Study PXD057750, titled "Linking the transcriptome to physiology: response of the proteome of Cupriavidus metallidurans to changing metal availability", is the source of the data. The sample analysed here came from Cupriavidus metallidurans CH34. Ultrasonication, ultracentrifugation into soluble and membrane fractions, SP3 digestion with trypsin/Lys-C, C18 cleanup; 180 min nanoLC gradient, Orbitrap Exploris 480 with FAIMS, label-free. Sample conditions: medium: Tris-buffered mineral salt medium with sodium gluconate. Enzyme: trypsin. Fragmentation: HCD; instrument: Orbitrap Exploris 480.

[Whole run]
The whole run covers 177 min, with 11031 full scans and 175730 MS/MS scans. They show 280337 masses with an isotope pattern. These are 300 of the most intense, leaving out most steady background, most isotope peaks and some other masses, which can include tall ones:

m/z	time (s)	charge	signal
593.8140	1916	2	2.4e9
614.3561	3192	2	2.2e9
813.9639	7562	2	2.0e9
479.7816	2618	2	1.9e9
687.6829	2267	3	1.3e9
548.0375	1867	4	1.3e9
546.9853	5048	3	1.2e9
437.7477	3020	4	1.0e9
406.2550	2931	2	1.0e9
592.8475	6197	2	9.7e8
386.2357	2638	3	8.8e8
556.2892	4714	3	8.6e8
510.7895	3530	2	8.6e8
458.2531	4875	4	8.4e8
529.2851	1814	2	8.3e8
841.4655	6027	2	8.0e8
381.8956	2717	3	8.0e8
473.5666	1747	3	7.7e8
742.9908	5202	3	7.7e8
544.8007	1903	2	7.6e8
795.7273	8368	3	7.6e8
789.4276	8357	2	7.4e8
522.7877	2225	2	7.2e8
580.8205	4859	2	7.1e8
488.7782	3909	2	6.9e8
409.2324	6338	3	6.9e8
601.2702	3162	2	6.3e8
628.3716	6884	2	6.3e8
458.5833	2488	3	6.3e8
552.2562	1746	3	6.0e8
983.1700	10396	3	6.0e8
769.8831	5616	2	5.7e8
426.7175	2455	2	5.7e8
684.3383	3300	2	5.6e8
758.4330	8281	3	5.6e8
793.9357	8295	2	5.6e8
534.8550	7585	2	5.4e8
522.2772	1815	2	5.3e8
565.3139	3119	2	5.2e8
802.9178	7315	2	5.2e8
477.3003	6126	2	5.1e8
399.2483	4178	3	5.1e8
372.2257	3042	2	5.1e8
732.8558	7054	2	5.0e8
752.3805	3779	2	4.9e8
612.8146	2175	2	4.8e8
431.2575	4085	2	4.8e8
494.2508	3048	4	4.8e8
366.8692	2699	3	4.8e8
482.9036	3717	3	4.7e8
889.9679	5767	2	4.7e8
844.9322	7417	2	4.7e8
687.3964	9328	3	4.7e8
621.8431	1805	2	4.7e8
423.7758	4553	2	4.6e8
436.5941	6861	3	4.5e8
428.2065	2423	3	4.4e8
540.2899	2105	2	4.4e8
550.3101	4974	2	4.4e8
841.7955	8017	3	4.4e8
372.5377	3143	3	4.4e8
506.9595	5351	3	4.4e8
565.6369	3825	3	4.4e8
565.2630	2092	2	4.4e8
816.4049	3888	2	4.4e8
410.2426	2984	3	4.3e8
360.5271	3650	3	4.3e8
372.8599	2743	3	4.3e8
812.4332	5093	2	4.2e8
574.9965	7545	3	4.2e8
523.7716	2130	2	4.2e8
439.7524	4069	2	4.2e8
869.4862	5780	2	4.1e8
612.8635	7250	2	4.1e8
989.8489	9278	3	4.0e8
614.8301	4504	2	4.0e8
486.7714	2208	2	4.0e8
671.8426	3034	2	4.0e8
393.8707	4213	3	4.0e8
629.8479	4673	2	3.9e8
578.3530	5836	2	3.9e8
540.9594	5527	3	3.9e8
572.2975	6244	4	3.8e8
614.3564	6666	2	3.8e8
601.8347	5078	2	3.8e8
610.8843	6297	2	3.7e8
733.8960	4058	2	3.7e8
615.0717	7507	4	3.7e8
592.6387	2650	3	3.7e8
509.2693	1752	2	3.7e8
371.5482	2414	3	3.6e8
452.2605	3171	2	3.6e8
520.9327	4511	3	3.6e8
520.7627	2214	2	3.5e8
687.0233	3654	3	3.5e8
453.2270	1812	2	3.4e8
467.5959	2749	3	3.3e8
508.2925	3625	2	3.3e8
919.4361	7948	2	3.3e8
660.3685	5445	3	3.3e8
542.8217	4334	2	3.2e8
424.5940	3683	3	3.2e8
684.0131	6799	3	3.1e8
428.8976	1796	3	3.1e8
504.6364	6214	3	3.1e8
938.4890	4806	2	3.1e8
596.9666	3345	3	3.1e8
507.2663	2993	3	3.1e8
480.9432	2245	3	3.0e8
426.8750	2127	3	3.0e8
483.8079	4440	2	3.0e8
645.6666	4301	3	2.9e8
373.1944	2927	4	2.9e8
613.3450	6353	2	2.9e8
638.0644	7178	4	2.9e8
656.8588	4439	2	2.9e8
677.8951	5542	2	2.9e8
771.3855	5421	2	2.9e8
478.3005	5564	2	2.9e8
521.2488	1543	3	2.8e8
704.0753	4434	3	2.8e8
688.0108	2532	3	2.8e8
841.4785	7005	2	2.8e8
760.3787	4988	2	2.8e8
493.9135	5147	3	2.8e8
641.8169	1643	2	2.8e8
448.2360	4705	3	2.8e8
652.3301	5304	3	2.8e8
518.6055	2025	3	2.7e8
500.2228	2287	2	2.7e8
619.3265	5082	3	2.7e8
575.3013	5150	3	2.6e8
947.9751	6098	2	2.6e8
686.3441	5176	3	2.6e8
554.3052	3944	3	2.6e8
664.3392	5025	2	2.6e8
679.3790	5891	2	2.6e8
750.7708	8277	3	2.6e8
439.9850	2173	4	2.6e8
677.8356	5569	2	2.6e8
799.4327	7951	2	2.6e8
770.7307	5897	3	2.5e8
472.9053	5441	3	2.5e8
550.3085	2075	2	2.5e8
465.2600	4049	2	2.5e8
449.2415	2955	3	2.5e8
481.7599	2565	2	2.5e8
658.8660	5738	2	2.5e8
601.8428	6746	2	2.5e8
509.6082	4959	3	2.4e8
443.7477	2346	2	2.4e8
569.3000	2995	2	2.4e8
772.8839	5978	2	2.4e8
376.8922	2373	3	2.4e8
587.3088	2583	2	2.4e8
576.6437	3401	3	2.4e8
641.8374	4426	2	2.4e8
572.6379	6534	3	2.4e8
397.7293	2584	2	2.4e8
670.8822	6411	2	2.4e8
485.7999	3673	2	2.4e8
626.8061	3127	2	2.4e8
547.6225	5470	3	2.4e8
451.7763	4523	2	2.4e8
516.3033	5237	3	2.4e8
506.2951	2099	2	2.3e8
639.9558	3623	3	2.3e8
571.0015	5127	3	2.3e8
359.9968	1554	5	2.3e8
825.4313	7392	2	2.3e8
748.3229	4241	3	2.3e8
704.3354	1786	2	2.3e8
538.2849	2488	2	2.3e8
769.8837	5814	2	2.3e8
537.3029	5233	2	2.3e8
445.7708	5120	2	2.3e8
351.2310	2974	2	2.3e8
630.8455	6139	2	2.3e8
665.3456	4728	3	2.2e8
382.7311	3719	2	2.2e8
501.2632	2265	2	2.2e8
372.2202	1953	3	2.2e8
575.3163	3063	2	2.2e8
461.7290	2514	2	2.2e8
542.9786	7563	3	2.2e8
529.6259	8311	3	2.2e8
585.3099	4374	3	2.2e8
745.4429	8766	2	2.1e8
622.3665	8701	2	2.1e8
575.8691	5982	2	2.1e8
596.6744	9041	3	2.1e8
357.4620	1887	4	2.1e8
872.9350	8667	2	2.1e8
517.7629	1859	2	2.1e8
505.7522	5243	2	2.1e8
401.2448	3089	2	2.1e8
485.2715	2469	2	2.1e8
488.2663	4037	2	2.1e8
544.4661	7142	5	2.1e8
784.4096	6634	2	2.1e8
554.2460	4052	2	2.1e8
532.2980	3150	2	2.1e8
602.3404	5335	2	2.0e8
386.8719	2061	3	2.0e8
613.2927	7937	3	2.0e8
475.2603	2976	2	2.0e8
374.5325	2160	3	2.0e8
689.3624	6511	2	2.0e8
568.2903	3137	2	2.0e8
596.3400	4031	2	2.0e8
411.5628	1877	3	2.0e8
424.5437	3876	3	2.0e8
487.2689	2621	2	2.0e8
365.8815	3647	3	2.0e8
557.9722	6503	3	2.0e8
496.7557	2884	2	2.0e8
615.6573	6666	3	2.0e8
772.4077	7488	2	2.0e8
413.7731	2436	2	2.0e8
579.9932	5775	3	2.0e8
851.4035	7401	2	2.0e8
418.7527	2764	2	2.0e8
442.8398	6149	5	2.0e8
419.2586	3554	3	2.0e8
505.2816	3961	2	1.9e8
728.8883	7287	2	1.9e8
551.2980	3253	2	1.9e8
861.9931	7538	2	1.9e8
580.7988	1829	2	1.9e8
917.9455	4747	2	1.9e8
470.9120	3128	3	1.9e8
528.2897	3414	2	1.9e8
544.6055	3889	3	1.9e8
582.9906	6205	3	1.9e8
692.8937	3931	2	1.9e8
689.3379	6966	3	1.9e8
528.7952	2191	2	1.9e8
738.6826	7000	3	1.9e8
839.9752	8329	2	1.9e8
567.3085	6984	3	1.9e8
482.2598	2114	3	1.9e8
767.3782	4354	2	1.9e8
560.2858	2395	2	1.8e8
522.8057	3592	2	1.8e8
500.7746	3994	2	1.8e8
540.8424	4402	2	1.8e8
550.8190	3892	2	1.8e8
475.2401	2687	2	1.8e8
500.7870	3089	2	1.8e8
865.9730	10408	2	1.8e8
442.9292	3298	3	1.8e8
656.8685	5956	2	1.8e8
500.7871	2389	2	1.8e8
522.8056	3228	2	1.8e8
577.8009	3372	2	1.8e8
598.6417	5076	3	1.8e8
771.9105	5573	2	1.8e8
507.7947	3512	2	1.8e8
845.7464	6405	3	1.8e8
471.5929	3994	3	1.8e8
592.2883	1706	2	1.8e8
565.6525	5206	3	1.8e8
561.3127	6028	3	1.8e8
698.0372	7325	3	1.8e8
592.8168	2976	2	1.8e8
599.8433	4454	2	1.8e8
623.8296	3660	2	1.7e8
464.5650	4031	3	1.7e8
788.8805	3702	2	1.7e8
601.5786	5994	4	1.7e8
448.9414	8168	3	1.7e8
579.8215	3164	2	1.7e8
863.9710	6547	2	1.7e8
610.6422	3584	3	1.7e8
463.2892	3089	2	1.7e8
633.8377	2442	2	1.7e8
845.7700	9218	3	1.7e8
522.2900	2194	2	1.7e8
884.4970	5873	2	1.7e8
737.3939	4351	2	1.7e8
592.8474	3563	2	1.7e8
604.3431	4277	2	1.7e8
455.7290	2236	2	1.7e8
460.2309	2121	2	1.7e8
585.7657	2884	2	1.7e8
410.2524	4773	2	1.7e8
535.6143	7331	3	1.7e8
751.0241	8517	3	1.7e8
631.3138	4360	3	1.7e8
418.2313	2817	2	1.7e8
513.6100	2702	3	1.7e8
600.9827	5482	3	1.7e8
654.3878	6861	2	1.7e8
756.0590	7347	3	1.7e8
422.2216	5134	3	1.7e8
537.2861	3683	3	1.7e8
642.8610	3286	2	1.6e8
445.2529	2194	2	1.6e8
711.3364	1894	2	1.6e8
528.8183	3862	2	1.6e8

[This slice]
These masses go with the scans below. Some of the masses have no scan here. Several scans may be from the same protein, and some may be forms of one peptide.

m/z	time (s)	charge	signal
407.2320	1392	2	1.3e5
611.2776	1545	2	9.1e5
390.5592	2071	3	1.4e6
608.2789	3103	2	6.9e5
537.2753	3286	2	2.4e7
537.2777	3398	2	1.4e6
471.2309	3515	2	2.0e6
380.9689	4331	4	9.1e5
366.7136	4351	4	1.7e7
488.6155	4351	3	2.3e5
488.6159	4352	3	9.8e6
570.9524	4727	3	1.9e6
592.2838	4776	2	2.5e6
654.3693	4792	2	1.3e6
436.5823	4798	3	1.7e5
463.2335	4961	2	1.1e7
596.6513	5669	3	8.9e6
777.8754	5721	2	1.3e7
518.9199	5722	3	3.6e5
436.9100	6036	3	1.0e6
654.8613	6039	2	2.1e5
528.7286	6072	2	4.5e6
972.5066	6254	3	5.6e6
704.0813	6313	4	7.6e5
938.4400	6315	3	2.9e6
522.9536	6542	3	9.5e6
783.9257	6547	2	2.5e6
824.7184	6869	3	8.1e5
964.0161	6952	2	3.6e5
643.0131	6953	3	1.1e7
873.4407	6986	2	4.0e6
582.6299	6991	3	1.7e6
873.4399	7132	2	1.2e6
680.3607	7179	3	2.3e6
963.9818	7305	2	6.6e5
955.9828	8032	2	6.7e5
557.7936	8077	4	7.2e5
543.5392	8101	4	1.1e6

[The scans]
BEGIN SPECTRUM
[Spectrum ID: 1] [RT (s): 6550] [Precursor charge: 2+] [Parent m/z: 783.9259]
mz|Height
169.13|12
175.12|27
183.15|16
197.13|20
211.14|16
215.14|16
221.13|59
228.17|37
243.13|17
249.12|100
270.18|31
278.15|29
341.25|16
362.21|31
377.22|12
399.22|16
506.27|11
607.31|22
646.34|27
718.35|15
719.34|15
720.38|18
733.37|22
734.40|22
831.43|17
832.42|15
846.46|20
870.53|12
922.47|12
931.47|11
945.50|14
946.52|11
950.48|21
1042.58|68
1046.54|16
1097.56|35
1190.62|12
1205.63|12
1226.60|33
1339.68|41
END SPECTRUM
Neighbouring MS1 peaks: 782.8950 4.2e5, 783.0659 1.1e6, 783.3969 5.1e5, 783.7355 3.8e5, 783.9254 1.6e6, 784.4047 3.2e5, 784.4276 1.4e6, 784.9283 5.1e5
Proposed sequence: VKLEFTELTEVMK (confidence 99%)
Source protein: Aspartate--tRNA(Asp/Asn) ligase (aspS, Q1LRG2)
Peak annotations: y2 278.15; y3 377.22; y4 506.27; y5 607.31; y8 950.48; y9 1097.56; y10 1226.60; y11 1339.68; y12^2 734.40; b2 228.17; b3 341.25; b10 1190.62; y7-H2O 831.43; y7-NH3 832.42; b2-NH3 211.14

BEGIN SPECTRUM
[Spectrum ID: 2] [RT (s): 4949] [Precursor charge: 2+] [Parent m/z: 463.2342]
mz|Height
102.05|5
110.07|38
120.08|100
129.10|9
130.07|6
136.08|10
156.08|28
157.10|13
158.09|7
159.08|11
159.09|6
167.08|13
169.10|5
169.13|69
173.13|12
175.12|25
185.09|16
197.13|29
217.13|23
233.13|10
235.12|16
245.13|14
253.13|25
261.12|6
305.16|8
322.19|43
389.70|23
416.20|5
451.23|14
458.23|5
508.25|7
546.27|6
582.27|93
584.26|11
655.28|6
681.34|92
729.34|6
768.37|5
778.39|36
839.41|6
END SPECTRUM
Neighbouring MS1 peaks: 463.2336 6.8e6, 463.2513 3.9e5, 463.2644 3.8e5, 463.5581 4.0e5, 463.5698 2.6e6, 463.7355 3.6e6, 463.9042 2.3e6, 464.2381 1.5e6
Proposed sequence: FPVMEFR (confidence 99%)
Source protein: Aspartate--tRNA(Asp/Asn) ligase (aspS, Q1LRG2)
Peak annotations: y1 175.12; y2 322.19; y3 451.23; y4 582.27; y5 681.34; y6 778.39; y6^2 389.70; b2 245.13; y1-NH3 158.09; y2-NH3 305.16; a2 217.13; int. PV-CO 169.13; int. PV 197.13; E immonium 102.05; F immonium 120.08

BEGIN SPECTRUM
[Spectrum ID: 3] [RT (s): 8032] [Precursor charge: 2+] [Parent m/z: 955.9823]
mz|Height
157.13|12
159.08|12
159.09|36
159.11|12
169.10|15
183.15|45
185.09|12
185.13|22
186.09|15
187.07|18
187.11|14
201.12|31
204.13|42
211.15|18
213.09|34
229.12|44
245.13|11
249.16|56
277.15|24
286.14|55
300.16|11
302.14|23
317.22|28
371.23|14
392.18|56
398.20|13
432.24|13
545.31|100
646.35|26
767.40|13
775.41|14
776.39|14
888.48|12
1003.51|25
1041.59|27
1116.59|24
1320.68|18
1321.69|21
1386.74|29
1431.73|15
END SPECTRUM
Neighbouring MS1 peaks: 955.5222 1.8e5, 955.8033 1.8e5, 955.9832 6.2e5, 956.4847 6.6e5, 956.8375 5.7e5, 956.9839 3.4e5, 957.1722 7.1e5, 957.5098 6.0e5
Proposed sequence: YLDAQGFIDIETPMLGK (confidence 99%)
Source protein: Aspartate--tRNA(Asp/Asn) ligase (aspS, Q1LRG2)
Peak annotations: y2 204.13; y3 317.22; y5 545.31; y6 646.35; y7 775.41; y8 888.48; y9 1003.51; y10 1116.59; y12 1320.68; b2 277.15; b3 392.18; y2-NH3 187.11; y13-NH3 1431.73; a2 249.16; int. DA-CO 159.08; int. QG 186.09; int. DA 187.07; int. LD-CO 201.12; int. LD 229.12; int. LDA 300.16; y12 13C 1321.69

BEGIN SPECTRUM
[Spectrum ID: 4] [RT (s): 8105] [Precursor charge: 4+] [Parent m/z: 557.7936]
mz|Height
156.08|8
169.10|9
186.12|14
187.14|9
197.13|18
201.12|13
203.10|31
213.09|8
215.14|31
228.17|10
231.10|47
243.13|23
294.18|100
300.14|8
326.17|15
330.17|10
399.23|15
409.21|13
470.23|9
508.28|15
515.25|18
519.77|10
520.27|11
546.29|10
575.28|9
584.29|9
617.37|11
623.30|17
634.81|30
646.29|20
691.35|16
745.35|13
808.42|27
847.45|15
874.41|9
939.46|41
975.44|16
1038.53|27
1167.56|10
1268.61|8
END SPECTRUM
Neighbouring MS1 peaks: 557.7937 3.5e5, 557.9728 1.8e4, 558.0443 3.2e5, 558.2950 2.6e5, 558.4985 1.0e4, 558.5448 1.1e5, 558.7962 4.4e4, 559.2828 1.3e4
Relative to scan 1, the neutral mass is about 661.31 Da heavier. The peaks in common include scan 1's b2. Shifted by that mass: that scan's y2 to 939.46 (y7 here), y3 to 1038.53 (y8 here), y4 to 1167.56 (y9 here), y5 to 1268.61 (y10 here).
Proposed sequence: VKLEFTELTEVMK(+57.02)DVDFK (confidence 90%)
Source protein: Aspartate--tRNA(Asp/Asn) ligase (aspS, Q1LRG2)
Peak annotations: y2 294.18; y3 409.21; y4 508.28; y5 623.30; y6 808.42; y7 939.46; y7^2 470.23; y8 1038.53; y8^2 519.77; y9 1167.56; y9^2 584.29; y10 1268.61; y10^2 634.81; y11^2 691.35; b2 228.17; b5 617.37; b7 847.45; y9-H2O^2 575.28; int. LT-CO 187.14; int. LT-H2O 197.13; int. TE-CO 203.10; int. TE-H2O 213.09; int. LT 215.14; int. TE 231.10; int. LE 243.13; int. TEV 330.17; int. K(+57.02)DVD 515.25; y8^2 13C 520.27

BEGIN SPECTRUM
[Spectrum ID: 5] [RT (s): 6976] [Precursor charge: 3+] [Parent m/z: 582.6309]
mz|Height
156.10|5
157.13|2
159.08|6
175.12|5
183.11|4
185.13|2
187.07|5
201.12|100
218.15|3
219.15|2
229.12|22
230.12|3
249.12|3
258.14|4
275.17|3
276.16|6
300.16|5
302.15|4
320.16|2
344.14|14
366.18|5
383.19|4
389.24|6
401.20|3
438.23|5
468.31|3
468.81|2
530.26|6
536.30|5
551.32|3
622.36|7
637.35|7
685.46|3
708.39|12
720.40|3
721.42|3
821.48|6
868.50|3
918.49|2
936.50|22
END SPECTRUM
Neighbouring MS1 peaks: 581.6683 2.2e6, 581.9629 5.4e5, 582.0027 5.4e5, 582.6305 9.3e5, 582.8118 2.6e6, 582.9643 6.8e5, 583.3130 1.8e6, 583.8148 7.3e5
Proposed sequence: GEIDAYTQFVAIYGAK (confidence 99%)
Source protein: Aspartate--tRNA(Asp/Asn) ligase (aspS, Q1LRG2)
Peak annotations: y2 218.15; y3 275.17; y4 438.23; y5 551.32; y6 622.36; y7 721.42; y8 868.50; b2 187.07; b3 300.16; y2-NH3 201.12; y3-NH3 258.14; a2 159.08; int. AI-CO 157.13; int. AI 185.13
Another precursor seems to contribute: DIDLATFIEK, charge 2, m/z 582.81; its peaks: b2 229.12; y2 276.16; b3 344.14; y3 389.24; y4 536.30; y5 637.35; y6 708.39; y7 821.48; y8 936.50

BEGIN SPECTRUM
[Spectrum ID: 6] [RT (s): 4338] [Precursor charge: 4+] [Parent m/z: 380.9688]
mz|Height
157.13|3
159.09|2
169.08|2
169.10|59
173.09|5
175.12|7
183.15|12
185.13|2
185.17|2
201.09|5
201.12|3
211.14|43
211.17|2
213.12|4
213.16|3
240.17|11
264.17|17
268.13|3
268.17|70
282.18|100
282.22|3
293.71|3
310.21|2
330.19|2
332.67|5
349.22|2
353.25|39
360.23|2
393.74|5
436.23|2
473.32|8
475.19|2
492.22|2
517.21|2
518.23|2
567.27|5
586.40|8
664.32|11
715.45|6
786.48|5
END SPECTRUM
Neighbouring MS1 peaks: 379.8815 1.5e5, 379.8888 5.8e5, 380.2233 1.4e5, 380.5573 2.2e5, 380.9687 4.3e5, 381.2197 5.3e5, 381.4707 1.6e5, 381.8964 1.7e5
Proposed sequence: NLHDAAIAEILK(+57.02)R (confidence 40%)
Source protein: Aspartate--tRNA(Asp/Asn) ligase (aspS, Q1LRG2), if the peptide is right
Peak annotations: y1 175.12; y2 360.23; y3 473.32; y4 586.40; y4^2 293.71; y5 715.45; y6 786.48; y6^2 393.74; y5-H2O^2 349.22

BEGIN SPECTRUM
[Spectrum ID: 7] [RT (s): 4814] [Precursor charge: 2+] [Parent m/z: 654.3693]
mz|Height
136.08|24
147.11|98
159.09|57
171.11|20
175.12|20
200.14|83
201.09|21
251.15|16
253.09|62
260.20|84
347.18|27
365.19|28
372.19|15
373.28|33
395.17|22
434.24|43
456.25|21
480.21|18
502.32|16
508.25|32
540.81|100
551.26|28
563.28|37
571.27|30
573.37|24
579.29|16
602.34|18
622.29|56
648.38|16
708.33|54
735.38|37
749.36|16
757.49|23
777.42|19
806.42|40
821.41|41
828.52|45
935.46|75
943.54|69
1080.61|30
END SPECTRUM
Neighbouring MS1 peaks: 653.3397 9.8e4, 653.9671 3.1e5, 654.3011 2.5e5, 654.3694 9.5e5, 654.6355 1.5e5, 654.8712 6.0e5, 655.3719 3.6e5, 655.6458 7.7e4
Proposed sequence: NLHDAAIAEILK (confidence 99%)
Source protein: Aspartate--tRNA(Asp/Asn) ligase (aspS, Q1LRG2)
Peak annotations: y1 147.11; y2 260.20; y3 373.28; y4 502.32; y5 573.37; y7 757.49; y8 828.52; y9 943.54; y10 1080.61; y10^2 540.81; b3 365.19; b4 480.21; b5 551.26; b6 622.29; b7 735.38; b8 806.42; b9 935.46; b3-H2O 347.18; a2 200.14; int. AE 201.09; int. LH 251.15; int. HD 253.09; int. HDAA 395.17

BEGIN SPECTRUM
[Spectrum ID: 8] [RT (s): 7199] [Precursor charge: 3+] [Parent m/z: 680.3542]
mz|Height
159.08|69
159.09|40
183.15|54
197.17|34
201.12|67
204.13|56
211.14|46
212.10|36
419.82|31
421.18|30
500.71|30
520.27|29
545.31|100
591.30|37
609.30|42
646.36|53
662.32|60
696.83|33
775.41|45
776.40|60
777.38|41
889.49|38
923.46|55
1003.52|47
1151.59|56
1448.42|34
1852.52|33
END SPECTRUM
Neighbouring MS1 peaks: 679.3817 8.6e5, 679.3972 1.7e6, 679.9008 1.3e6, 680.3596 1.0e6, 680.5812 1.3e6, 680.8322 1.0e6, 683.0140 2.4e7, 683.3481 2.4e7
Relative to scan 3, this peptide measures about 128.09 Da heavier. Shared peaks include that scan's y2, y5, y6, y7 and y9.
Proposed sequence: KYLDAQGFIDIETPMLGK (confidence 99%)
Source protein: Aspartate--tRNA(Asp/Asn) ligase (aspS, Q1LRG2)
Peak annotations: y2 204.13; y5 545.31; y6 646.36; y7 775.41; y9 1003.52; b7 776.40; b8 923.46; b10 1151.59

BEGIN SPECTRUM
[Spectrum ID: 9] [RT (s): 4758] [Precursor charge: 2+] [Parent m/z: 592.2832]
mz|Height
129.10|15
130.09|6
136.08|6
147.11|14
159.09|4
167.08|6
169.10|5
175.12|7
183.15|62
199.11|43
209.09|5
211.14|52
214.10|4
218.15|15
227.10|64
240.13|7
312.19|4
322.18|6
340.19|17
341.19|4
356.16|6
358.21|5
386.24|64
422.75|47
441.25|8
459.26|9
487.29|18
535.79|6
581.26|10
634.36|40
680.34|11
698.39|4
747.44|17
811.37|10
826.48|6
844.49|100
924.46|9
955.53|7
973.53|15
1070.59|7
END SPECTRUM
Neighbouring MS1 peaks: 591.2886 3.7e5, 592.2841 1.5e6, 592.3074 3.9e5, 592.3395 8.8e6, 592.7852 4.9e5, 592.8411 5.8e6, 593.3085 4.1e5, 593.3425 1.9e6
Proposed sequence: QMLMVSGFDR (confidence 90%)
Source protein: Aspartate--tRNA(Asp/Asn) ligase (aspS, Q1LRG2)
Peak annotations: y1 175.12; y5 581.26; y6 680.34; y7 811.37; y8 924.46; b3-NH3 356.16
Another precursor seems to contribute: LPEPIFTPAAK, charge 2, m/z 592.34; its peaks: y1 147.11; b2 211.14; y2 218.15; b3 340.19; y4 386.24; y5 487.29; y6 634.36; y7 747.44; y8 844.49; y9 973.53; y10 1070.59

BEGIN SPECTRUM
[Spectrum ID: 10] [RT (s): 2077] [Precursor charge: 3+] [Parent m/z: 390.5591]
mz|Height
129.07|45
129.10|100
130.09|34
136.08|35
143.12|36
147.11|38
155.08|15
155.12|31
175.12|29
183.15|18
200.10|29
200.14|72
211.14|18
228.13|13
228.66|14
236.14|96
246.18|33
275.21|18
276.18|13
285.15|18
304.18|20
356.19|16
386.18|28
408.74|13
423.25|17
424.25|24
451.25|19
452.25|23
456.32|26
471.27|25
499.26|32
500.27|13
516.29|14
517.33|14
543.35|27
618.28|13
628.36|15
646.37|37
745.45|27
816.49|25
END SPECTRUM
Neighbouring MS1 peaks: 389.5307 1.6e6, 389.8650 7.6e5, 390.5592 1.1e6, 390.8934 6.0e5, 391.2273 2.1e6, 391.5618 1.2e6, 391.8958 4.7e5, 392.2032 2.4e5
Proposed sequence: GRDGLQSPIVK (confidence 99%)
Source protein: Aspartate--tRNA(Asp/Asn) ligase (aspS, Q1LRG2)
Peak annotations: y1 147.11; y2 246.18; y4 456.32; y4^2 228.66; y5 543.35; b4 386.18; b5 499.26; y1-H2O 129.10; y1-NH3 130.09; a5 471.27

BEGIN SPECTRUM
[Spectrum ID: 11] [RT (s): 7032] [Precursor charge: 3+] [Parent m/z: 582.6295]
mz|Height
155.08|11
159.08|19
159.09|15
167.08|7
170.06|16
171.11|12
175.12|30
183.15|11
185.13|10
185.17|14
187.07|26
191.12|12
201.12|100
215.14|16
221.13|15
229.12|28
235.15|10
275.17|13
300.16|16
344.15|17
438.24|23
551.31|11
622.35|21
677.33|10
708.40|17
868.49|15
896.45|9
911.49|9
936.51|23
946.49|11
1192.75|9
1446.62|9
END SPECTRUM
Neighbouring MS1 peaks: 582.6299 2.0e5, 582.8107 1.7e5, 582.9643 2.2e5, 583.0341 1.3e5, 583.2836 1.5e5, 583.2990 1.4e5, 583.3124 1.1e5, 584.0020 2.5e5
The same precursor as scan 5. Shared peaks include scan 5's b2, b3, y3, y4, y5, y6 and y8.
Proposed sequence: GEIDAYTQFVAIYGAK (confidence 90%)
Source protein: Aspartate--tRNA(Asp/Asn) ligase (aspS, Q1LRG2)
Peak annotations: y3 275.17; y4 438.24; y5 551.31; y6 622.35; y8 868.49; b2 187.07; b3 300.16; y2-NH3 201.12; a2 159.08; int. VA 171.11; int. AI 185.13; int. ID 229.12

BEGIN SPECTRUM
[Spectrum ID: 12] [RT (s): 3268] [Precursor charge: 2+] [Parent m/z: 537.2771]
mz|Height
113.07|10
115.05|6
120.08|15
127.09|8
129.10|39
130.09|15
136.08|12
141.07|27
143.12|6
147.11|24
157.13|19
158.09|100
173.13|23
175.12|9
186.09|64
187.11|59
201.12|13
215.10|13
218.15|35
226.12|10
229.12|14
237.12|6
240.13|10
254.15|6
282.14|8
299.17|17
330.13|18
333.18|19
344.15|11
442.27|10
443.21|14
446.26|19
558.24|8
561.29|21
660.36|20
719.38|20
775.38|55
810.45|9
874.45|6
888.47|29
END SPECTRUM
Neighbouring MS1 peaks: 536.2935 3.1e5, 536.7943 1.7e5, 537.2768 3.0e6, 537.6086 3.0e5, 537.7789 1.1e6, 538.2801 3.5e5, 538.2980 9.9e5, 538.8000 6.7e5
Proposed sequence: NAIDVDLDAK (confidence 99%)
Source protein: Aspartate--tRNA(Asp/Asn) ligase (aspS, Q1LRG2)
Peak annotations: y1 147.11; y2 218.15; y3 333.18; y4 446.26; y5 561.29; y6 660.36; y7 775.38; y8 888.47; b2 186.09; b3 299.17; y1-H2O 129.10; y1-NH3 130.09; y2-NH3 201.12; b3-NH3 282.14; a2 158.09; int. DV-CO 187.11; int. DV 215.10; int. ID 229.12; int. DVD 330.13; int. DLD 344.15; int. IDVD 443.21

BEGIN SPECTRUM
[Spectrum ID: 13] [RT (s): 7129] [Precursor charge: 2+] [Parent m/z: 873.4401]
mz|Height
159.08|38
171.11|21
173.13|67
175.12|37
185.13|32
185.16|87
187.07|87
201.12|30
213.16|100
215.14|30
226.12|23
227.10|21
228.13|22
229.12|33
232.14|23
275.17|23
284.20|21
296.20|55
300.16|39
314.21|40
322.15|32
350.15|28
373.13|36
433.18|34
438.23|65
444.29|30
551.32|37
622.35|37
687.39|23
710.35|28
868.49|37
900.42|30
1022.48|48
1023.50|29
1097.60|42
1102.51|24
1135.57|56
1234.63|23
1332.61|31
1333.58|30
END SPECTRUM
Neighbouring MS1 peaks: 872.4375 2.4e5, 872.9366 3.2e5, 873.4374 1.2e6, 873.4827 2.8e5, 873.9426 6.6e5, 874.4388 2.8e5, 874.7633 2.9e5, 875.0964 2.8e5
Same neutral mass as scan 11, at another charge, but 2 min later. Shared peaks include scan 11's b2, b3, y3, y4, y5, y6 and y8.
Proposed sequence: GEIDAYTQFVAIYGAK (confidence 99%)
Source protein: Aspartate--tRNA(Asp/Asn) ligase (aspS, Q1LRG2)
Peak annotations: y3 275.17; y4 438.23; y5 551.32; y6 622.35; y8 868.49; y10 1097.60; b2 187.07; b3 300.16; y2-NH3 201.12; a2 159.08
Another precursor seems to contribute: VLAGGLVIGGEYGDGVLR, charge 2, m/z 872.98; its peaks: y1 175.12; b2 213.16; b3 284.20; y4 444.29; y10 1022.48; y11 1135.57

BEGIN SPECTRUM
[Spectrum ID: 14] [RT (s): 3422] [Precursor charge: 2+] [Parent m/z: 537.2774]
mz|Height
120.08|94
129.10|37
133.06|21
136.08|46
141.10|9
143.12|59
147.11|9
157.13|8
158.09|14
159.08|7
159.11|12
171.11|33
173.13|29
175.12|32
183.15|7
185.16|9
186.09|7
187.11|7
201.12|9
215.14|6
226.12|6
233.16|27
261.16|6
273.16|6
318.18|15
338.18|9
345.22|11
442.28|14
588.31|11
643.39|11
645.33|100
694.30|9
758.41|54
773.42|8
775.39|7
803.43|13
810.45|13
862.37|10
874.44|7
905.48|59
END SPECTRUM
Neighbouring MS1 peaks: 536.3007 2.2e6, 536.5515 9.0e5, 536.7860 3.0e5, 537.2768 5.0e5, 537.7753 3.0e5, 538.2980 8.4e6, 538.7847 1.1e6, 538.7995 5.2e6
The same precursor as scan 12, but 3 min later. Recurring here: that scan's b2, y1 and y7.
Proposed sequence: NAIDVDLDAK (confidence 90%)
Source protein: Aspartate--tRNA(Asp/Asn) ligase (aspS, Q1LRG2)
Peak annotations: y1 147.11; y7 775.39; b2 186.09; y1-H2O 129.10; y2-NH3 201.12; a2 158.09

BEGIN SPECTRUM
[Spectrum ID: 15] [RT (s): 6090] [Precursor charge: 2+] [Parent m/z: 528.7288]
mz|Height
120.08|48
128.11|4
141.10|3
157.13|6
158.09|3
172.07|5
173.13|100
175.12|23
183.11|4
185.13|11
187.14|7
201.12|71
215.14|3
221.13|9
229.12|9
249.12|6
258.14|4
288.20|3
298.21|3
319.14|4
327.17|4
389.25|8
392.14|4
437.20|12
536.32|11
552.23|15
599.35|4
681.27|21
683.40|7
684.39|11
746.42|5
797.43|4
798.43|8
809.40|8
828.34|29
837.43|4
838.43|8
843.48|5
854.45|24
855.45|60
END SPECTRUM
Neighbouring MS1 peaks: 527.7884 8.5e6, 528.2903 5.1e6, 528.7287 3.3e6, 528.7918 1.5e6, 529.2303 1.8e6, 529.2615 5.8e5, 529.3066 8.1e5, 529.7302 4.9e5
Proposed sequence: DLFEDMMR (confidence 99%)
Source protein: Aspartate--tRNA(Asp/Asn) ligase (aspS, Q1LRG2)
Peak annotations: y1 175.12; y3 437.20; y4 552.23; y5 681.27; y6 828.34; b2 229.12; y1-NH3 158.09; a2 201.12; int. FED 392.14; F immonium 120.08
Another precursor seems to contribute: SLGNFFTIR, charge 2, m/z 527.79; its peaks: b3 258.14; y2 288.20; y3 389.25; y4 536.32; y6 797.43; y7 854.45

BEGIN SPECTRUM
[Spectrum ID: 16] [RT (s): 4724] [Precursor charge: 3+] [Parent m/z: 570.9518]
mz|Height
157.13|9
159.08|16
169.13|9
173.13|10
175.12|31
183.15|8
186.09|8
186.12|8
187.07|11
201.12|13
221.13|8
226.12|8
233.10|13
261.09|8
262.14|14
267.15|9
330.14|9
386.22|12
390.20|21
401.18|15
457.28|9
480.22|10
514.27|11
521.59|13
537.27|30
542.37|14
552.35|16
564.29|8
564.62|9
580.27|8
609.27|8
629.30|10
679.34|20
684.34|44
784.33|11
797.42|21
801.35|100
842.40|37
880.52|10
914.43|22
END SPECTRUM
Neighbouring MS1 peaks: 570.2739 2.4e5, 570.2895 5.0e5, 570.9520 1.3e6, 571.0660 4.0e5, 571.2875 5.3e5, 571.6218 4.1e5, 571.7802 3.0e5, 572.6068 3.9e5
Proposed sequence: RTGAQDGDIIFFGADK (confidence 99%)
Source protein: Aspartate--tRNA(Asp/Asn) ligase (aspS, Q1LRG2)
Peak annotations: y2 262.14; y4 390.20; y5 537.27; y6 684.34; y7 797.42; b4 386.22; b5 514.27; b6 629.30; b8 801.35; b8^2 401.18; b9 914.43; b8-NH3 784.33; int. TG 159.08; int. AD 187.07

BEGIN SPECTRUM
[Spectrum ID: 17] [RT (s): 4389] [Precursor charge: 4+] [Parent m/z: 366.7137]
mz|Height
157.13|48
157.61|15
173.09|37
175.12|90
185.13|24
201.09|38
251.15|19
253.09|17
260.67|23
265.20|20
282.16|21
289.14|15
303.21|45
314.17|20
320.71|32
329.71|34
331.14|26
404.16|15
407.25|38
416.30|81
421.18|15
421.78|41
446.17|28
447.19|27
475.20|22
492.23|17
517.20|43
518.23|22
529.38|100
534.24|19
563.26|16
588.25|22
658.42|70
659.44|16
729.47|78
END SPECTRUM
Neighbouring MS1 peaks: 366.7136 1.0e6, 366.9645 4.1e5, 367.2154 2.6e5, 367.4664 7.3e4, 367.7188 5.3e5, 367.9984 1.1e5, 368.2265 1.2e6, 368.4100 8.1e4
Compared with scan 7, the neutral mass is about 156.10 Da heavier. Shifted by that mass: scan 7's y1 to 303.21 (y2 here), y2 to 416.30 (y3 here), y3 to 529.38 (y4 here), y4 to 658.42 (y5 here), y5 to 729.47 (y6 here).
Proposed sequence: NLHDAAIAEILKR (confidence 99%)
Source protein: Aspartate--tRNA(Asp/Asn) ligase (aspS, Q1LRG2)
Peak annotations: y1 175.12; y2 303.21; y3 416.30; y4 529.38; y4^2 265.20; y5 658.42; y5^2 329.71; y6 729.47; y7^2 421.78; y5-H2O^2 320.71; int. AI-CO 157.13; int. AE-CO 173.09; int. AI 185.13; int. AE 201.09; int. LH 251.15; int. HD 253.09; int. IAE 314.17

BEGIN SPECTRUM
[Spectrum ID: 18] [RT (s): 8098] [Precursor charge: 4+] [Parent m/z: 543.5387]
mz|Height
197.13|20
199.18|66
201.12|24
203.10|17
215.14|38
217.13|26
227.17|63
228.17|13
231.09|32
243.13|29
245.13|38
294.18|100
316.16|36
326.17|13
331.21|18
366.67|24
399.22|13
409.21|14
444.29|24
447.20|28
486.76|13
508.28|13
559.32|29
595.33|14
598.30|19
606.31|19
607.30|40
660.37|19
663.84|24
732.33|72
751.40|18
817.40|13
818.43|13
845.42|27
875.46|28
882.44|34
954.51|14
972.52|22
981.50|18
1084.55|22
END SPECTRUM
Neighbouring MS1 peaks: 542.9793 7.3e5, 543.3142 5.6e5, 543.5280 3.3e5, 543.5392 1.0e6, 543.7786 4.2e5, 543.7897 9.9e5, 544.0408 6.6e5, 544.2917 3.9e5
Relative to scan 4, the neutral mass is about 57.02 Da lighter. Shared peaks include scan 4's b2, y2, y3 and y4. Moved by the same mass, divided by the ion's charge: that scan's y6 to 751.40, y7 to 882.44, y8 to 981.50, y10^2 to 606.31.
Proposed sequence: VKLEFTELTEVMKDVDFK (confidence 90%)
Source protein: Aspartate--tRNA(Asp/Asn) ligase (aspS, Q1LRG2)
Peak annotations: y2 294.18; y3 409.21; y4 508.28; y6 751.40; y7 882.44; y8 981.50; y10^2 606.31; b2 228.17
Another precursor seems to contribute: LIIPFAPGGTTDIVGR, charge 3, m/z 542.98; its peaks: b2 227.17; y3 331.21; y4 444.29; y5 559.32; y6 660.37; y9 875.46; y10 972.52

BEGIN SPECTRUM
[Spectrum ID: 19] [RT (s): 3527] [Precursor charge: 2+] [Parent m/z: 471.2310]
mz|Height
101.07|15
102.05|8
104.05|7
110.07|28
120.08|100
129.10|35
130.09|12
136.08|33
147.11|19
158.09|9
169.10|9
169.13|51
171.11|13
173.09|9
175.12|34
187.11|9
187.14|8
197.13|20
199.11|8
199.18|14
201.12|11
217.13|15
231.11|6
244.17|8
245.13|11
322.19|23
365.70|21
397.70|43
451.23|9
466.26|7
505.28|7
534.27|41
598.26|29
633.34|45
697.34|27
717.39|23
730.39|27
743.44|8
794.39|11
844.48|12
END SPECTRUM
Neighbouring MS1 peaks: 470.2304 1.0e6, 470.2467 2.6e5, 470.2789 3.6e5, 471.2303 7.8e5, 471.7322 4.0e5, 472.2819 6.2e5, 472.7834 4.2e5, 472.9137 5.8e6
Relative to scan 2, the neutral mass is about 15.99 Da heavier. The peaks in common include scan 2's b2, y1, y2 and y3. Moved by the same mass, divided by the ion's charge: that scan's y4 to 598.26, y5 to 697.34, y6 to 794.39, y6^2 to 397.70.
Proposed sequence: FPVM(+15.99)EFR (confidence 99%)
Source protein: Aspartate--tRNA(Asp/Asn) ligase (aspS, Q1LRG2)
Peak annotations: y1 175.12; y2 322.19; y3 451.23; y4 598.26; y5 697.34; y6 794.39; y6^2 397.70; b2 245.13; y1-NH3 158.09; y4-CH4SO 534.27; y5-CH4SO 633.34; y6-CH4SO 730.39; y6-CH4SO^2 365.70; a2 217.13; E immonium 102.05; M immonium 104.05; F immonium 120.08

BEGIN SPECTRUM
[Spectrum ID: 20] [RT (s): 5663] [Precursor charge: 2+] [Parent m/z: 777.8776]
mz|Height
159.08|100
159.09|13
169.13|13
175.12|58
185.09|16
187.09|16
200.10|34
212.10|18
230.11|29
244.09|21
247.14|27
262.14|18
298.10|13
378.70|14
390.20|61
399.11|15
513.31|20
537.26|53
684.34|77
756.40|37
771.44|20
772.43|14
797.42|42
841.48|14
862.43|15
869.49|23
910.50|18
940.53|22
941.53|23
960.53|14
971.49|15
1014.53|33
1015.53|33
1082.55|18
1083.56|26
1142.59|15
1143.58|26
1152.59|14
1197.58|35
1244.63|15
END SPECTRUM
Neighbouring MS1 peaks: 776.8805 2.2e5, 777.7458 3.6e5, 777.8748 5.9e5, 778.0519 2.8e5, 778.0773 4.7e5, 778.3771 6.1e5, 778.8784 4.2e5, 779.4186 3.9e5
Compared with scan 16, the neutral mass is about 156.09 Da lighter. Shared peaks include that scan's y2, y4, y5, y6 and y7.
Proposed sequence: TGAQDGDIIFFGADK (confidence 99%)
Source protein: Aspartate--tRNA(Asp/Asn) ligase (aspS, Q1LRG2)
Peak annotations: y2 262.14; y4 390.20; y5 537.26; y6 684.34; y7 797.42; y8 910.50; y10 1082.55; y11 1197.58; b2 159.08; b3 230.11; b3-H2O 212.10; int. AQ 200.10; int. QD 244.09
Another precursor seems to contribute: RAELASAGIAFTGAGGEAQLVANR, charge 3, m/z 777.41; its peaks: y1 175.12; b8 756.40; y7 771.44; b9 869.49; b10 940.53; y10 1014.53; y12 1142.59

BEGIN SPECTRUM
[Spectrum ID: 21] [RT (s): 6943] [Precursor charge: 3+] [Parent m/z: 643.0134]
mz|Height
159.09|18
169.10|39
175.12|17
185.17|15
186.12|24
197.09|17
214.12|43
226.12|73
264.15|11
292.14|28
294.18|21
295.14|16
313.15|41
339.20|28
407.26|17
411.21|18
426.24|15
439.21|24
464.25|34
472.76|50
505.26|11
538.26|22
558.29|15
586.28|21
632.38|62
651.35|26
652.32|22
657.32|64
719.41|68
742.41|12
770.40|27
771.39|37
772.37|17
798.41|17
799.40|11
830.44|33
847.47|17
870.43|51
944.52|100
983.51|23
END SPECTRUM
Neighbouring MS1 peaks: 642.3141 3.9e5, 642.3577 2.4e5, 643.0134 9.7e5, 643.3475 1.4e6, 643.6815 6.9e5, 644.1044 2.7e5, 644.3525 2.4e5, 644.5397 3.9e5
Proposed sequence: VNPGHFFALPQSPQIFK (confidence 99%)
Source protein: Aspartate--tRNA(Asp/Asn) ligase (aspS, Q1LRG2)
Peak annotations: y2 294.18; y3 407.26; y5 632.38; y6 719.41; y7 847.47; y8 944.52; y8^2 472.76; b2 214.12; b5 505.26; b6 652.32; b7 799.40; b8 870.43; b9 983.51; y7-NH3 830.44; y8-NH3^2 464.25; b2-NH3 197.09; a2 186.12; a7 771.39; int. PQ 226.12; int. PGH 292.14; int. PQS-H2O 295.14; int. PQS 313.15; int. LPQ 339.20; int. LPQS 426.24; int. PGHF 439.21; int. PQSPQ 538.26; int. PGHFF 586.28; int. PQSPQI 651.35; int. PGHFFA 657.32

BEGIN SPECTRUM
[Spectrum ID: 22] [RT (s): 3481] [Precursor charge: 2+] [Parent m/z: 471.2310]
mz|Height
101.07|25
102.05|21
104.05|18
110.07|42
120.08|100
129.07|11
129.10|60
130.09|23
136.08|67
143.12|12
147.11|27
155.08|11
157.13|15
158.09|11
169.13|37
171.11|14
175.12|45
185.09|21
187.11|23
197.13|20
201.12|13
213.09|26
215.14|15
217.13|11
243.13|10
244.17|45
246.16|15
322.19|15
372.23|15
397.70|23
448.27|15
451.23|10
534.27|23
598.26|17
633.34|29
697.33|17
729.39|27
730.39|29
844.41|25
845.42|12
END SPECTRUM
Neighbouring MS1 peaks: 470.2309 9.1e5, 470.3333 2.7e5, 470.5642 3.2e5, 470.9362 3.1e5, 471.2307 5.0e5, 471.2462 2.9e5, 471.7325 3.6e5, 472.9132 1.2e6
Same precursor as scan 19. Shared peaks include that scan's y1, y2, y3, y4, y5 and y6^2.
Proposed sequence: FPVM(+15.99)EFR (confidence 99%)
Source protein: Aspartate--tRNA(Asp/Asn) ligase (aspS, Q1LRG2)
Peak annotations: y1 175.12; y2 322.19; y3 451.23; y4 598.26; y5 697.33; y6^2 397.70; y1-NH3 158.09; y4-CH4SO 534.27; y5-CH4SO 633.34; y6-CH4SO 730.39; a2 217.13; E immonium 102.05; M immonium 104.05; F immonium 120.08

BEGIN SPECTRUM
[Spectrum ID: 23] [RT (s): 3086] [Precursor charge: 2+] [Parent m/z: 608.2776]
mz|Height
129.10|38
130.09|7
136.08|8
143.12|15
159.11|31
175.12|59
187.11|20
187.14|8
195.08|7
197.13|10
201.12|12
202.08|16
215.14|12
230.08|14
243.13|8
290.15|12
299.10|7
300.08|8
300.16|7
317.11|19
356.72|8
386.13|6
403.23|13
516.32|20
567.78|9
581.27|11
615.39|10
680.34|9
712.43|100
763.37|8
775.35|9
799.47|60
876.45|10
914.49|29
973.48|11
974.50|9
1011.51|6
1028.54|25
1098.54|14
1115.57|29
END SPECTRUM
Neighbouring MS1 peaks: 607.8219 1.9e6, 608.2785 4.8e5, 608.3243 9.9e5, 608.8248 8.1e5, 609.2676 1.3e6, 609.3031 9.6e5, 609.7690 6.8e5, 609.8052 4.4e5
Against scan 9, this peptide measures about 31.99 Da heavier. Recurring here: that scan's y1, y5 and y6.
Proposed sequence: QM(+15.99)LM(+15.99)VSGFDR (confidence 90%)
Source protein: Aspartate--tRNA(Asp/Asn) ligase (aspS, Q1LRG2)
Peak annotations: y1 175.12; y2 290.15; y5 581.27; y6 680.34; y7-CH4SO 763.37

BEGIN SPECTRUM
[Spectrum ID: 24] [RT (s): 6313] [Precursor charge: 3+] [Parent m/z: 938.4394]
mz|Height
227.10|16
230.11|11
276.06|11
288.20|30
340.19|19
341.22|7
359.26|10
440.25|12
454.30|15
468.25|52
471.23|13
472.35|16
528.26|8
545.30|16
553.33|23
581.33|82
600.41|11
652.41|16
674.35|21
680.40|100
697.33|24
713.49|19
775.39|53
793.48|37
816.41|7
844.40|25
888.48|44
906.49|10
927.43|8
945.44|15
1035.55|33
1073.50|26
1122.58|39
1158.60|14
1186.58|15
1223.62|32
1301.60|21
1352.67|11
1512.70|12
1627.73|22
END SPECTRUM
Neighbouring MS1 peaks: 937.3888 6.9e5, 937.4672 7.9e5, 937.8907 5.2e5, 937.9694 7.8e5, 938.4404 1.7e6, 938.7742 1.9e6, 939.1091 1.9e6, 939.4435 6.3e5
Proposed sequence: ADRQPEFTQIDC(+57.02)ETSFLTEQEIR (confidence 99%)
Source protein: Aspartate--tRNA(Asp/Asn) ligase (aspS, Q1LRG2)
Peak annotations: y2 288.20; y4 545.30; y5 674.35; y6 775.39; y7 888.48; y8 1035.55; y9 1122.58; y10 1223.62; y11 1352.67; y12 1512.70; y13 1627.73; b4 471.23; b6 697.33; b7 844.40; b8 945.44; b9 1073.50; b10 1186.58; b8-H2O 927.43; a10 1158.60; int. PE 227.10; int. TQ 230.11; int. DC(+57.02) 276.06

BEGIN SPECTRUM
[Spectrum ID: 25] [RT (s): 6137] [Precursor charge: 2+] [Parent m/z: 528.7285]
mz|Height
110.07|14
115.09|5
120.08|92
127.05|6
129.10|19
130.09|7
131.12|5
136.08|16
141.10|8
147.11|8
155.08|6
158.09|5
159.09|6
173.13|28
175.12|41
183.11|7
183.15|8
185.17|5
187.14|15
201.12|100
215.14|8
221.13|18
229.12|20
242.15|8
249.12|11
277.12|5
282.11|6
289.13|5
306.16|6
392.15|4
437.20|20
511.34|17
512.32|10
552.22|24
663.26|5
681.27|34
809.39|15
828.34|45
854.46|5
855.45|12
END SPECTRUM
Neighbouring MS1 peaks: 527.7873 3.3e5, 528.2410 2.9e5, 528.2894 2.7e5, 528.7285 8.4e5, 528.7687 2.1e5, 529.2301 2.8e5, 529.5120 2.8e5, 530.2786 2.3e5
The same precursor as scan 15. The peaks in common include scan 15's b2, y1, y3, y4, y5 and y6.
Proposed sequence: DLFEDMMR (confidence 99%)
Source protein: Aspartate--tRNA(Asp/Asn) ligase (aspS, Q1LRG2)
Peak annotations: y1 175.12; y2 306.16; y3 437.20; y4 552.22; y5 681.27; y6 828.34; b2 229.12; y1-NH3 158.09; y2-NH3 289.13; y5-H2O 663.26; a2 201.12; int. FE-CO 249.12; int. FE 277.12; int. FED 392.15; F immonium 120.08

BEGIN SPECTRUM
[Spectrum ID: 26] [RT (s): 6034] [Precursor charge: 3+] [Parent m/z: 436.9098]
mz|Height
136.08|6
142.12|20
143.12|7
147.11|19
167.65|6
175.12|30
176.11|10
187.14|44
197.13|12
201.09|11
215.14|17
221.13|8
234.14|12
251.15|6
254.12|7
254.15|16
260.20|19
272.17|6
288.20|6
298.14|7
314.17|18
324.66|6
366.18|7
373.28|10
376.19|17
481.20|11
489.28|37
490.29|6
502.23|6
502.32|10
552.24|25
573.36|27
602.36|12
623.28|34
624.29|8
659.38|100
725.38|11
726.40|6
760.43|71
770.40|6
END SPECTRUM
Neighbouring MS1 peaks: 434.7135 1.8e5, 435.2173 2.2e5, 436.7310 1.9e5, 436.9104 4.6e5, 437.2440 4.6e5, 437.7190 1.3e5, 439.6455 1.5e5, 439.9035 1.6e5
Against scan 7, the neutral mass is about 0.98 Da heavier. The peaks in common include scan 7's y1, y2, y3, y4 and y5. Shifted by that mass: that scan's b3 to 366.18, b4 to 481.20, b5 to 552.24, b6 to 623.28.
Proposed sequence: N(+0.98)LHDAAIAEILK (confidence 98%)
Source protein: Aspartate--tRNA(Asp/Asn) ligase (aspS, Q1LRG2)
Peak annotations: y1 147.11; y2 260.20; y3 373.28; y3^2 187.14; y4 502.32; y5 573.36; b3 366.18; b4 481.20; b5 552.24; b6 623.28; int. IAE 314.17

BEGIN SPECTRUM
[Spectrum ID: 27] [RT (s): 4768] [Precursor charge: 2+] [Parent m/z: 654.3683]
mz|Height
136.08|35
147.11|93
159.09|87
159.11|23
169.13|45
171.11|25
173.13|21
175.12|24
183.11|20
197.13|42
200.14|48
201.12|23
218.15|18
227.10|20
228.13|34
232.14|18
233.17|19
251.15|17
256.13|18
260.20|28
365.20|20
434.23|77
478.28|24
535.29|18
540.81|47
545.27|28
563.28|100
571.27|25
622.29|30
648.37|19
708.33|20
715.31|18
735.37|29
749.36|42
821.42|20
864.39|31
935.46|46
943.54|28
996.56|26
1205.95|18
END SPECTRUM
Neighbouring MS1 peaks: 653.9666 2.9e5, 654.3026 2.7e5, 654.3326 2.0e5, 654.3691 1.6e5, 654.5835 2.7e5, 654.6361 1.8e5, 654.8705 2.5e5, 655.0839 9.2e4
Same precursor as scan 7. Recurring here: scan 7's b3, b6, b7, b9, y1, y2, y9 and y10^2.
Proposed sequence: NLHDAAIAEILK (confidence 99%)
Source protein: Aspartate--tRNA(Asp/Asn) ligase (aspS, Q1LRG2)
Peak annotations: y1 147.11; y2 260.20; y9 943.54; y10^2 540.81; b2 228.13; b3 365.20; b6 622.29; b7 735.37; b9 935.46; a2 200.14

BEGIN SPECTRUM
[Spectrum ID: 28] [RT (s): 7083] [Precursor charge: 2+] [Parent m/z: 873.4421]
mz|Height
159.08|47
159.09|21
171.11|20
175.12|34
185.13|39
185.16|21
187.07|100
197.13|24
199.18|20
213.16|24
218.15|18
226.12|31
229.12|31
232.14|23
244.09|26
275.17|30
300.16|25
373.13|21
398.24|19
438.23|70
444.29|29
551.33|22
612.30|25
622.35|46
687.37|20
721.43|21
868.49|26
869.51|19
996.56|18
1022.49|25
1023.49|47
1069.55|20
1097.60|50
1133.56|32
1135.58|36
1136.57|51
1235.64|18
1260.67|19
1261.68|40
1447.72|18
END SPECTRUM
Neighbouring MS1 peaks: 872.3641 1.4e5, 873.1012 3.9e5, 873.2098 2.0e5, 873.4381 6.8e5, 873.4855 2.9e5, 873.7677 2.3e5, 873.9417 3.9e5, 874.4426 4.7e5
Same neutral mass as scan 5, in a different charge state, but 2 min later. Shared peaks include that scan's b3, y2, y3, y4, y5, y6, y7 and y8.
Proposed sequence: GEIDAYTQFVAIYGAK (confidence 99%)
Source protein: Aspartate--tRNA(Asp/Asn) ligase (aspS, Q1LRG2)
Peak annotations: y2 218.15; y3 275.17; y4 438.23; y5 551.33; y6 622.35; y7 721.43; y8 868.49; y9 996.56; y10 1097.60; y11 1260.67; b2 187.07; b3 300.16; a2 159.08; int. VA 171.11; int. AI 185.13; int. ID 229.12
Another precursor seems to contribute: VLAGGLVIGGEYGDGVLR, charge 2, m/z 872.98; its peaks: y1 175.12; b2 213.16; b5 398.24; y4 444.29; y10 1022.49; y11 1135.58

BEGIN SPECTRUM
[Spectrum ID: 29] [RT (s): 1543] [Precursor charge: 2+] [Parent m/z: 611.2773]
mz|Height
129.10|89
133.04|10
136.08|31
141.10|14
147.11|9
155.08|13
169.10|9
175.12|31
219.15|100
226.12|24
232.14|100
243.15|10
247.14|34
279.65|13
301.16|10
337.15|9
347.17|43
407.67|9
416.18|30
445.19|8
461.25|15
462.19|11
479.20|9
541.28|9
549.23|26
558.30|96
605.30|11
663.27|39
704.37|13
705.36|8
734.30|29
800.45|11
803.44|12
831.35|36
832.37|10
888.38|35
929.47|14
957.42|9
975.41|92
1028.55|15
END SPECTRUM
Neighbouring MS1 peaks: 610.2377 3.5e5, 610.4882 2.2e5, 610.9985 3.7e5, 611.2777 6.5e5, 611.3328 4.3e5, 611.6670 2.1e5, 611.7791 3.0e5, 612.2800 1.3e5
Proposed sequence: VFSGPANSDN(+0.98)GR (confidence 99%)
Source protein: Aspartate--tRNA(Asp/Asn) ligase (aspS, Q1LRG2)
Peak annotations: y1 175.12; y2 232.14; y3 347.17; y4 462.19; y5 549.23; y6 663.27; y7 734.30; y8 831.35; y8^2 416.18; y9 888.38; y10 975.41; b2 247.14; y8-NH3^2 407.67; y10-H2O^2 479.20; b6-H2O 541.28; a2 219.15; int. PA-CO 141.10; int. GP 155.08; int. PA 169.10; int. GPA 226.12

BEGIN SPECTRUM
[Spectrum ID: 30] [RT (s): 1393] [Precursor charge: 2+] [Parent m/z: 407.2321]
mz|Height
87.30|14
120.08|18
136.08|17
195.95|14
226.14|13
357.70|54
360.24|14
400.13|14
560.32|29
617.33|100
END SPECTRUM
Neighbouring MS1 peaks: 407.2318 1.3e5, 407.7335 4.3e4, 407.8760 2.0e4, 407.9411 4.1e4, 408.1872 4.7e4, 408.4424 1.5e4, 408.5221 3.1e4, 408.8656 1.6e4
Proposed sequence: VPGGGAISR (confidence 85%)
Source protein: Aspartate--tRNA(Asp/Asn) ligase (aspS, Q1LRG2)
Peak annotations: y6 560.32; y7 617.33; y8^2 357.70

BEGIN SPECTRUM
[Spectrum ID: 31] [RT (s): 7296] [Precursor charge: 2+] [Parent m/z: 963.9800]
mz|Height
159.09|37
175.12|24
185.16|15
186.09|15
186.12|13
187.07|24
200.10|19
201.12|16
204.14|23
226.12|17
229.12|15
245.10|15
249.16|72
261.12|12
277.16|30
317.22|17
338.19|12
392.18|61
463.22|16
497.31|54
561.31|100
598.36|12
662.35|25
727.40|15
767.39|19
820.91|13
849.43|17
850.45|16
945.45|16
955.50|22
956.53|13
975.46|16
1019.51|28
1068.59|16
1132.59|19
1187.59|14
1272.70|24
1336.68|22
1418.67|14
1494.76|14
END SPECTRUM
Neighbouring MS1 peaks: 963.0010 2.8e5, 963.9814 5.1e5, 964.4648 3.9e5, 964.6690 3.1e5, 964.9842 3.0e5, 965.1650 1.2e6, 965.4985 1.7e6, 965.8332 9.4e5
Relative to scan 3, the neutral mass is about 16.00 Da heavier. Recurring here: that scan's b2, b3, y2 and y3. Shifted by that mass: that scan's y5 to 561.31, y6 to 662.35, y9 to 1019.51, y10 to 1132.59, y12 to 1336.68.
Proposed sequence: YLDAQGFIDIETPM(+15.99)LGK (confidence 99%)
Source protein: Aspartate--tRNA(Asp/Asn) ligase (aspS, Q1LRG2)
Peak annotations: y2 204.14; y3 317.22; y5 561.31; y6 662.35; y9 1019.51; y10 1132.59; y12 1336.68; b2 277.16; b3 392.18; b4 463.22; y2-H2O 186.12; y5-CH4SO 497.31; y6-CH4SO 598.36; y7-CH4SO 727.40; y10-CH4SO 1068.59; a2 249.16; int. QG 186.09; int. DA 187.07; int. AQ 200.10; int. LD-CO 201.12; int. LD 229.12; int. PM(+15.99) 245.10; int. M(+15.99)L 261.12

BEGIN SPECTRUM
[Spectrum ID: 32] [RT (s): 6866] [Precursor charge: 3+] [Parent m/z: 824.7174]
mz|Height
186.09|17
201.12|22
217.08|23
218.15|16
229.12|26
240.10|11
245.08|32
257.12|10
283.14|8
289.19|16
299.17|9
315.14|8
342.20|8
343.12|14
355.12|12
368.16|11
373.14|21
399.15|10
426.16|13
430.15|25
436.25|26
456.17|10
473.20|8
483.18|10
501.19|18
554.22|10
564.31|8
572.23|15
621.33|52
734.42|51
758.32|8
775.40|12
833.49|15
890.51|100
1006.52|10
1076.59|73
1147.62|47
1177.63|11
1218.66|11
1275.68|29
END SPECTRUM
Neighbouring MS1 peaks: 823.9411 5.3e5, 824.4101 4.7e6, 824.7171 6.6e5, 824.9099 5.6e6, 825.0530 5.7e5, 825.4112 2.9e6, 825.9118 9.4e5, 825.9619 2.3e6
Proposed sequence: QPEFTQIDC(+57.02)ETSFLTEQEIR via the M+1 peak (confidence 55%)
Source protein: Aspartate--tRNA(Asp/Asn) ligase (aspS, Q1LRG2), if the peptide is right
Peak annotations: y6 775.40

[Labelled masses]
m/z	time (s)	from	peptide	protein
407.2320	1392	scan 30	VPGGGAISR	aspS
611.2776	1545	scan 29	VFSGPANSDN(+0.98)GR	aspS
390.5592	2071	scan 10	GRDGLQSPIVK	aspS
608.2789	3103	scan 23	QM(+15.99)LM(+15.99)VSGFDR	aspS
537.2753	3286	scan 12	NAIDVDLDAK	aspS
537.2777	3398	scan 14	NAIDVDLDAK	aspS
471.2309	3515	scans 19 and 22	FPVM(+15.99)EFR	aspS
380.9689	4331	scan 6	NLHDAAIAEILK(+57.02)R (only a guess)	aspS, if the peptide is right
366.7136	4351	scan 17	NLHDAAIAEILKR	aspS
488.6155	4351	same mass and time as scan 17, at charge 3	NLHDAAIAEILKR	aspS
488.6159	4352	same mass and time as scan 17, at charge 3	NLHDAAIAEILKR	aspS
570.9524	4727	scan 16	RTGAQDGDIIFFGADK	aspS
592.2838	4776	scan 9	QMLMVSGFDR	aspS
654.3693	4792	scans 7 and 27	NLHDAAIAEILK	aspS
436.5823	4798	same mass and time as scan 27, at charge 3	NLHDAAIAEILK	aspS
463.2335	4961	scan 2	FPVMEFR	aspS
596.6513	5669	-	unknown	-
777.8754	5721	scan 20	TGAQDGDIIFFGADK	aspS
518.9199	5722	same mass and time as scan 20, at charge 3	TGAQDGDIIFFGADK	aspS
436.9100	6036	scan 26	N(+0.98)LHDAAIAEILK	aspS
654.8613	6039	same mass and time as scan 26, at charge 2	N(+0.98)LHDAAIAEILK	aspS
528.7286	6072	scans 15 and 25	DLFEDMMR	aspS
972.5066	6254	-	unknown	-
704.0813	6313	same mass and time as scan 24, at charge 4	ADRQPEFTQIDC(+57.02)ETSFLTEQEIR	aspS
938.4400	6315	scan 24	ADRQPEFTQIDC(+57.02)ETSFLTEQEIR	aspS
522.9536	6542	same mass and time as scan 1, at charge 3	VKLEFTELTEVMK	aspS
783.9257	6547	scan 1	VKLEFTELTEVMK	aspS
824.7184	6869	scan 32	QPEFTQIDC(+57.02)ETSFLTEQEIR via the M+1 peak (uncertain)	aspS, if the peptide is right
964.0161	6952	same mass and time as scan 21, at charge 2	VNPGHFFALPQSPQIFK	aspS
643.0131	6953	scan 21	VNPGHFFALPQSPQIFK	aspS
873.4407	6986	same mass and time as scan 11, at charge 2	GEIDAYTQFVAIYGAK	aspS
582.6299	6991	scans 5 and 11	GEIDAYTQFVAIYGAK	aspS
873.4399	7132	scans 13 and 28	GEIDAYTQFVAIYGAK	aspS
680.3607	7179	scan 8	KYLDAQGFIDIETPMLGK	aspS
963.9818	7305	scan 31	YLDAQGFIDIETPM(+15.99)LGK	aspS
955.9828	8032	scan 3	YLDAQGFIDIETPMLGK	aspS
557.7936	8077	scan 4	VKLEFTELTEVMK(+57.02)DVDFK	aspS
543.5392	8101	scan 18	VKLEFTELTEVMKDVDFK	aspS

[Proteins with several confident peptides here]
- Scans 1, 2, 3, 4, 5, 7, 8, 9, 10, 11, 12, 13, 14, 15, 16, 17, 18, 19, 20, 21, 22, 23, 24, 25, 26, 27, 28, 29, 30 and 31: 18 peptides of Aspartate--tRNA(Asp/Asn) ligase (aspS, Q1LRG2). These scans cover residues 154-171, 186-212, 227-257, 262-278, 293-322, 328-352 and 365-403 of its 602 residues. Scans 6 and 32 may belong here too.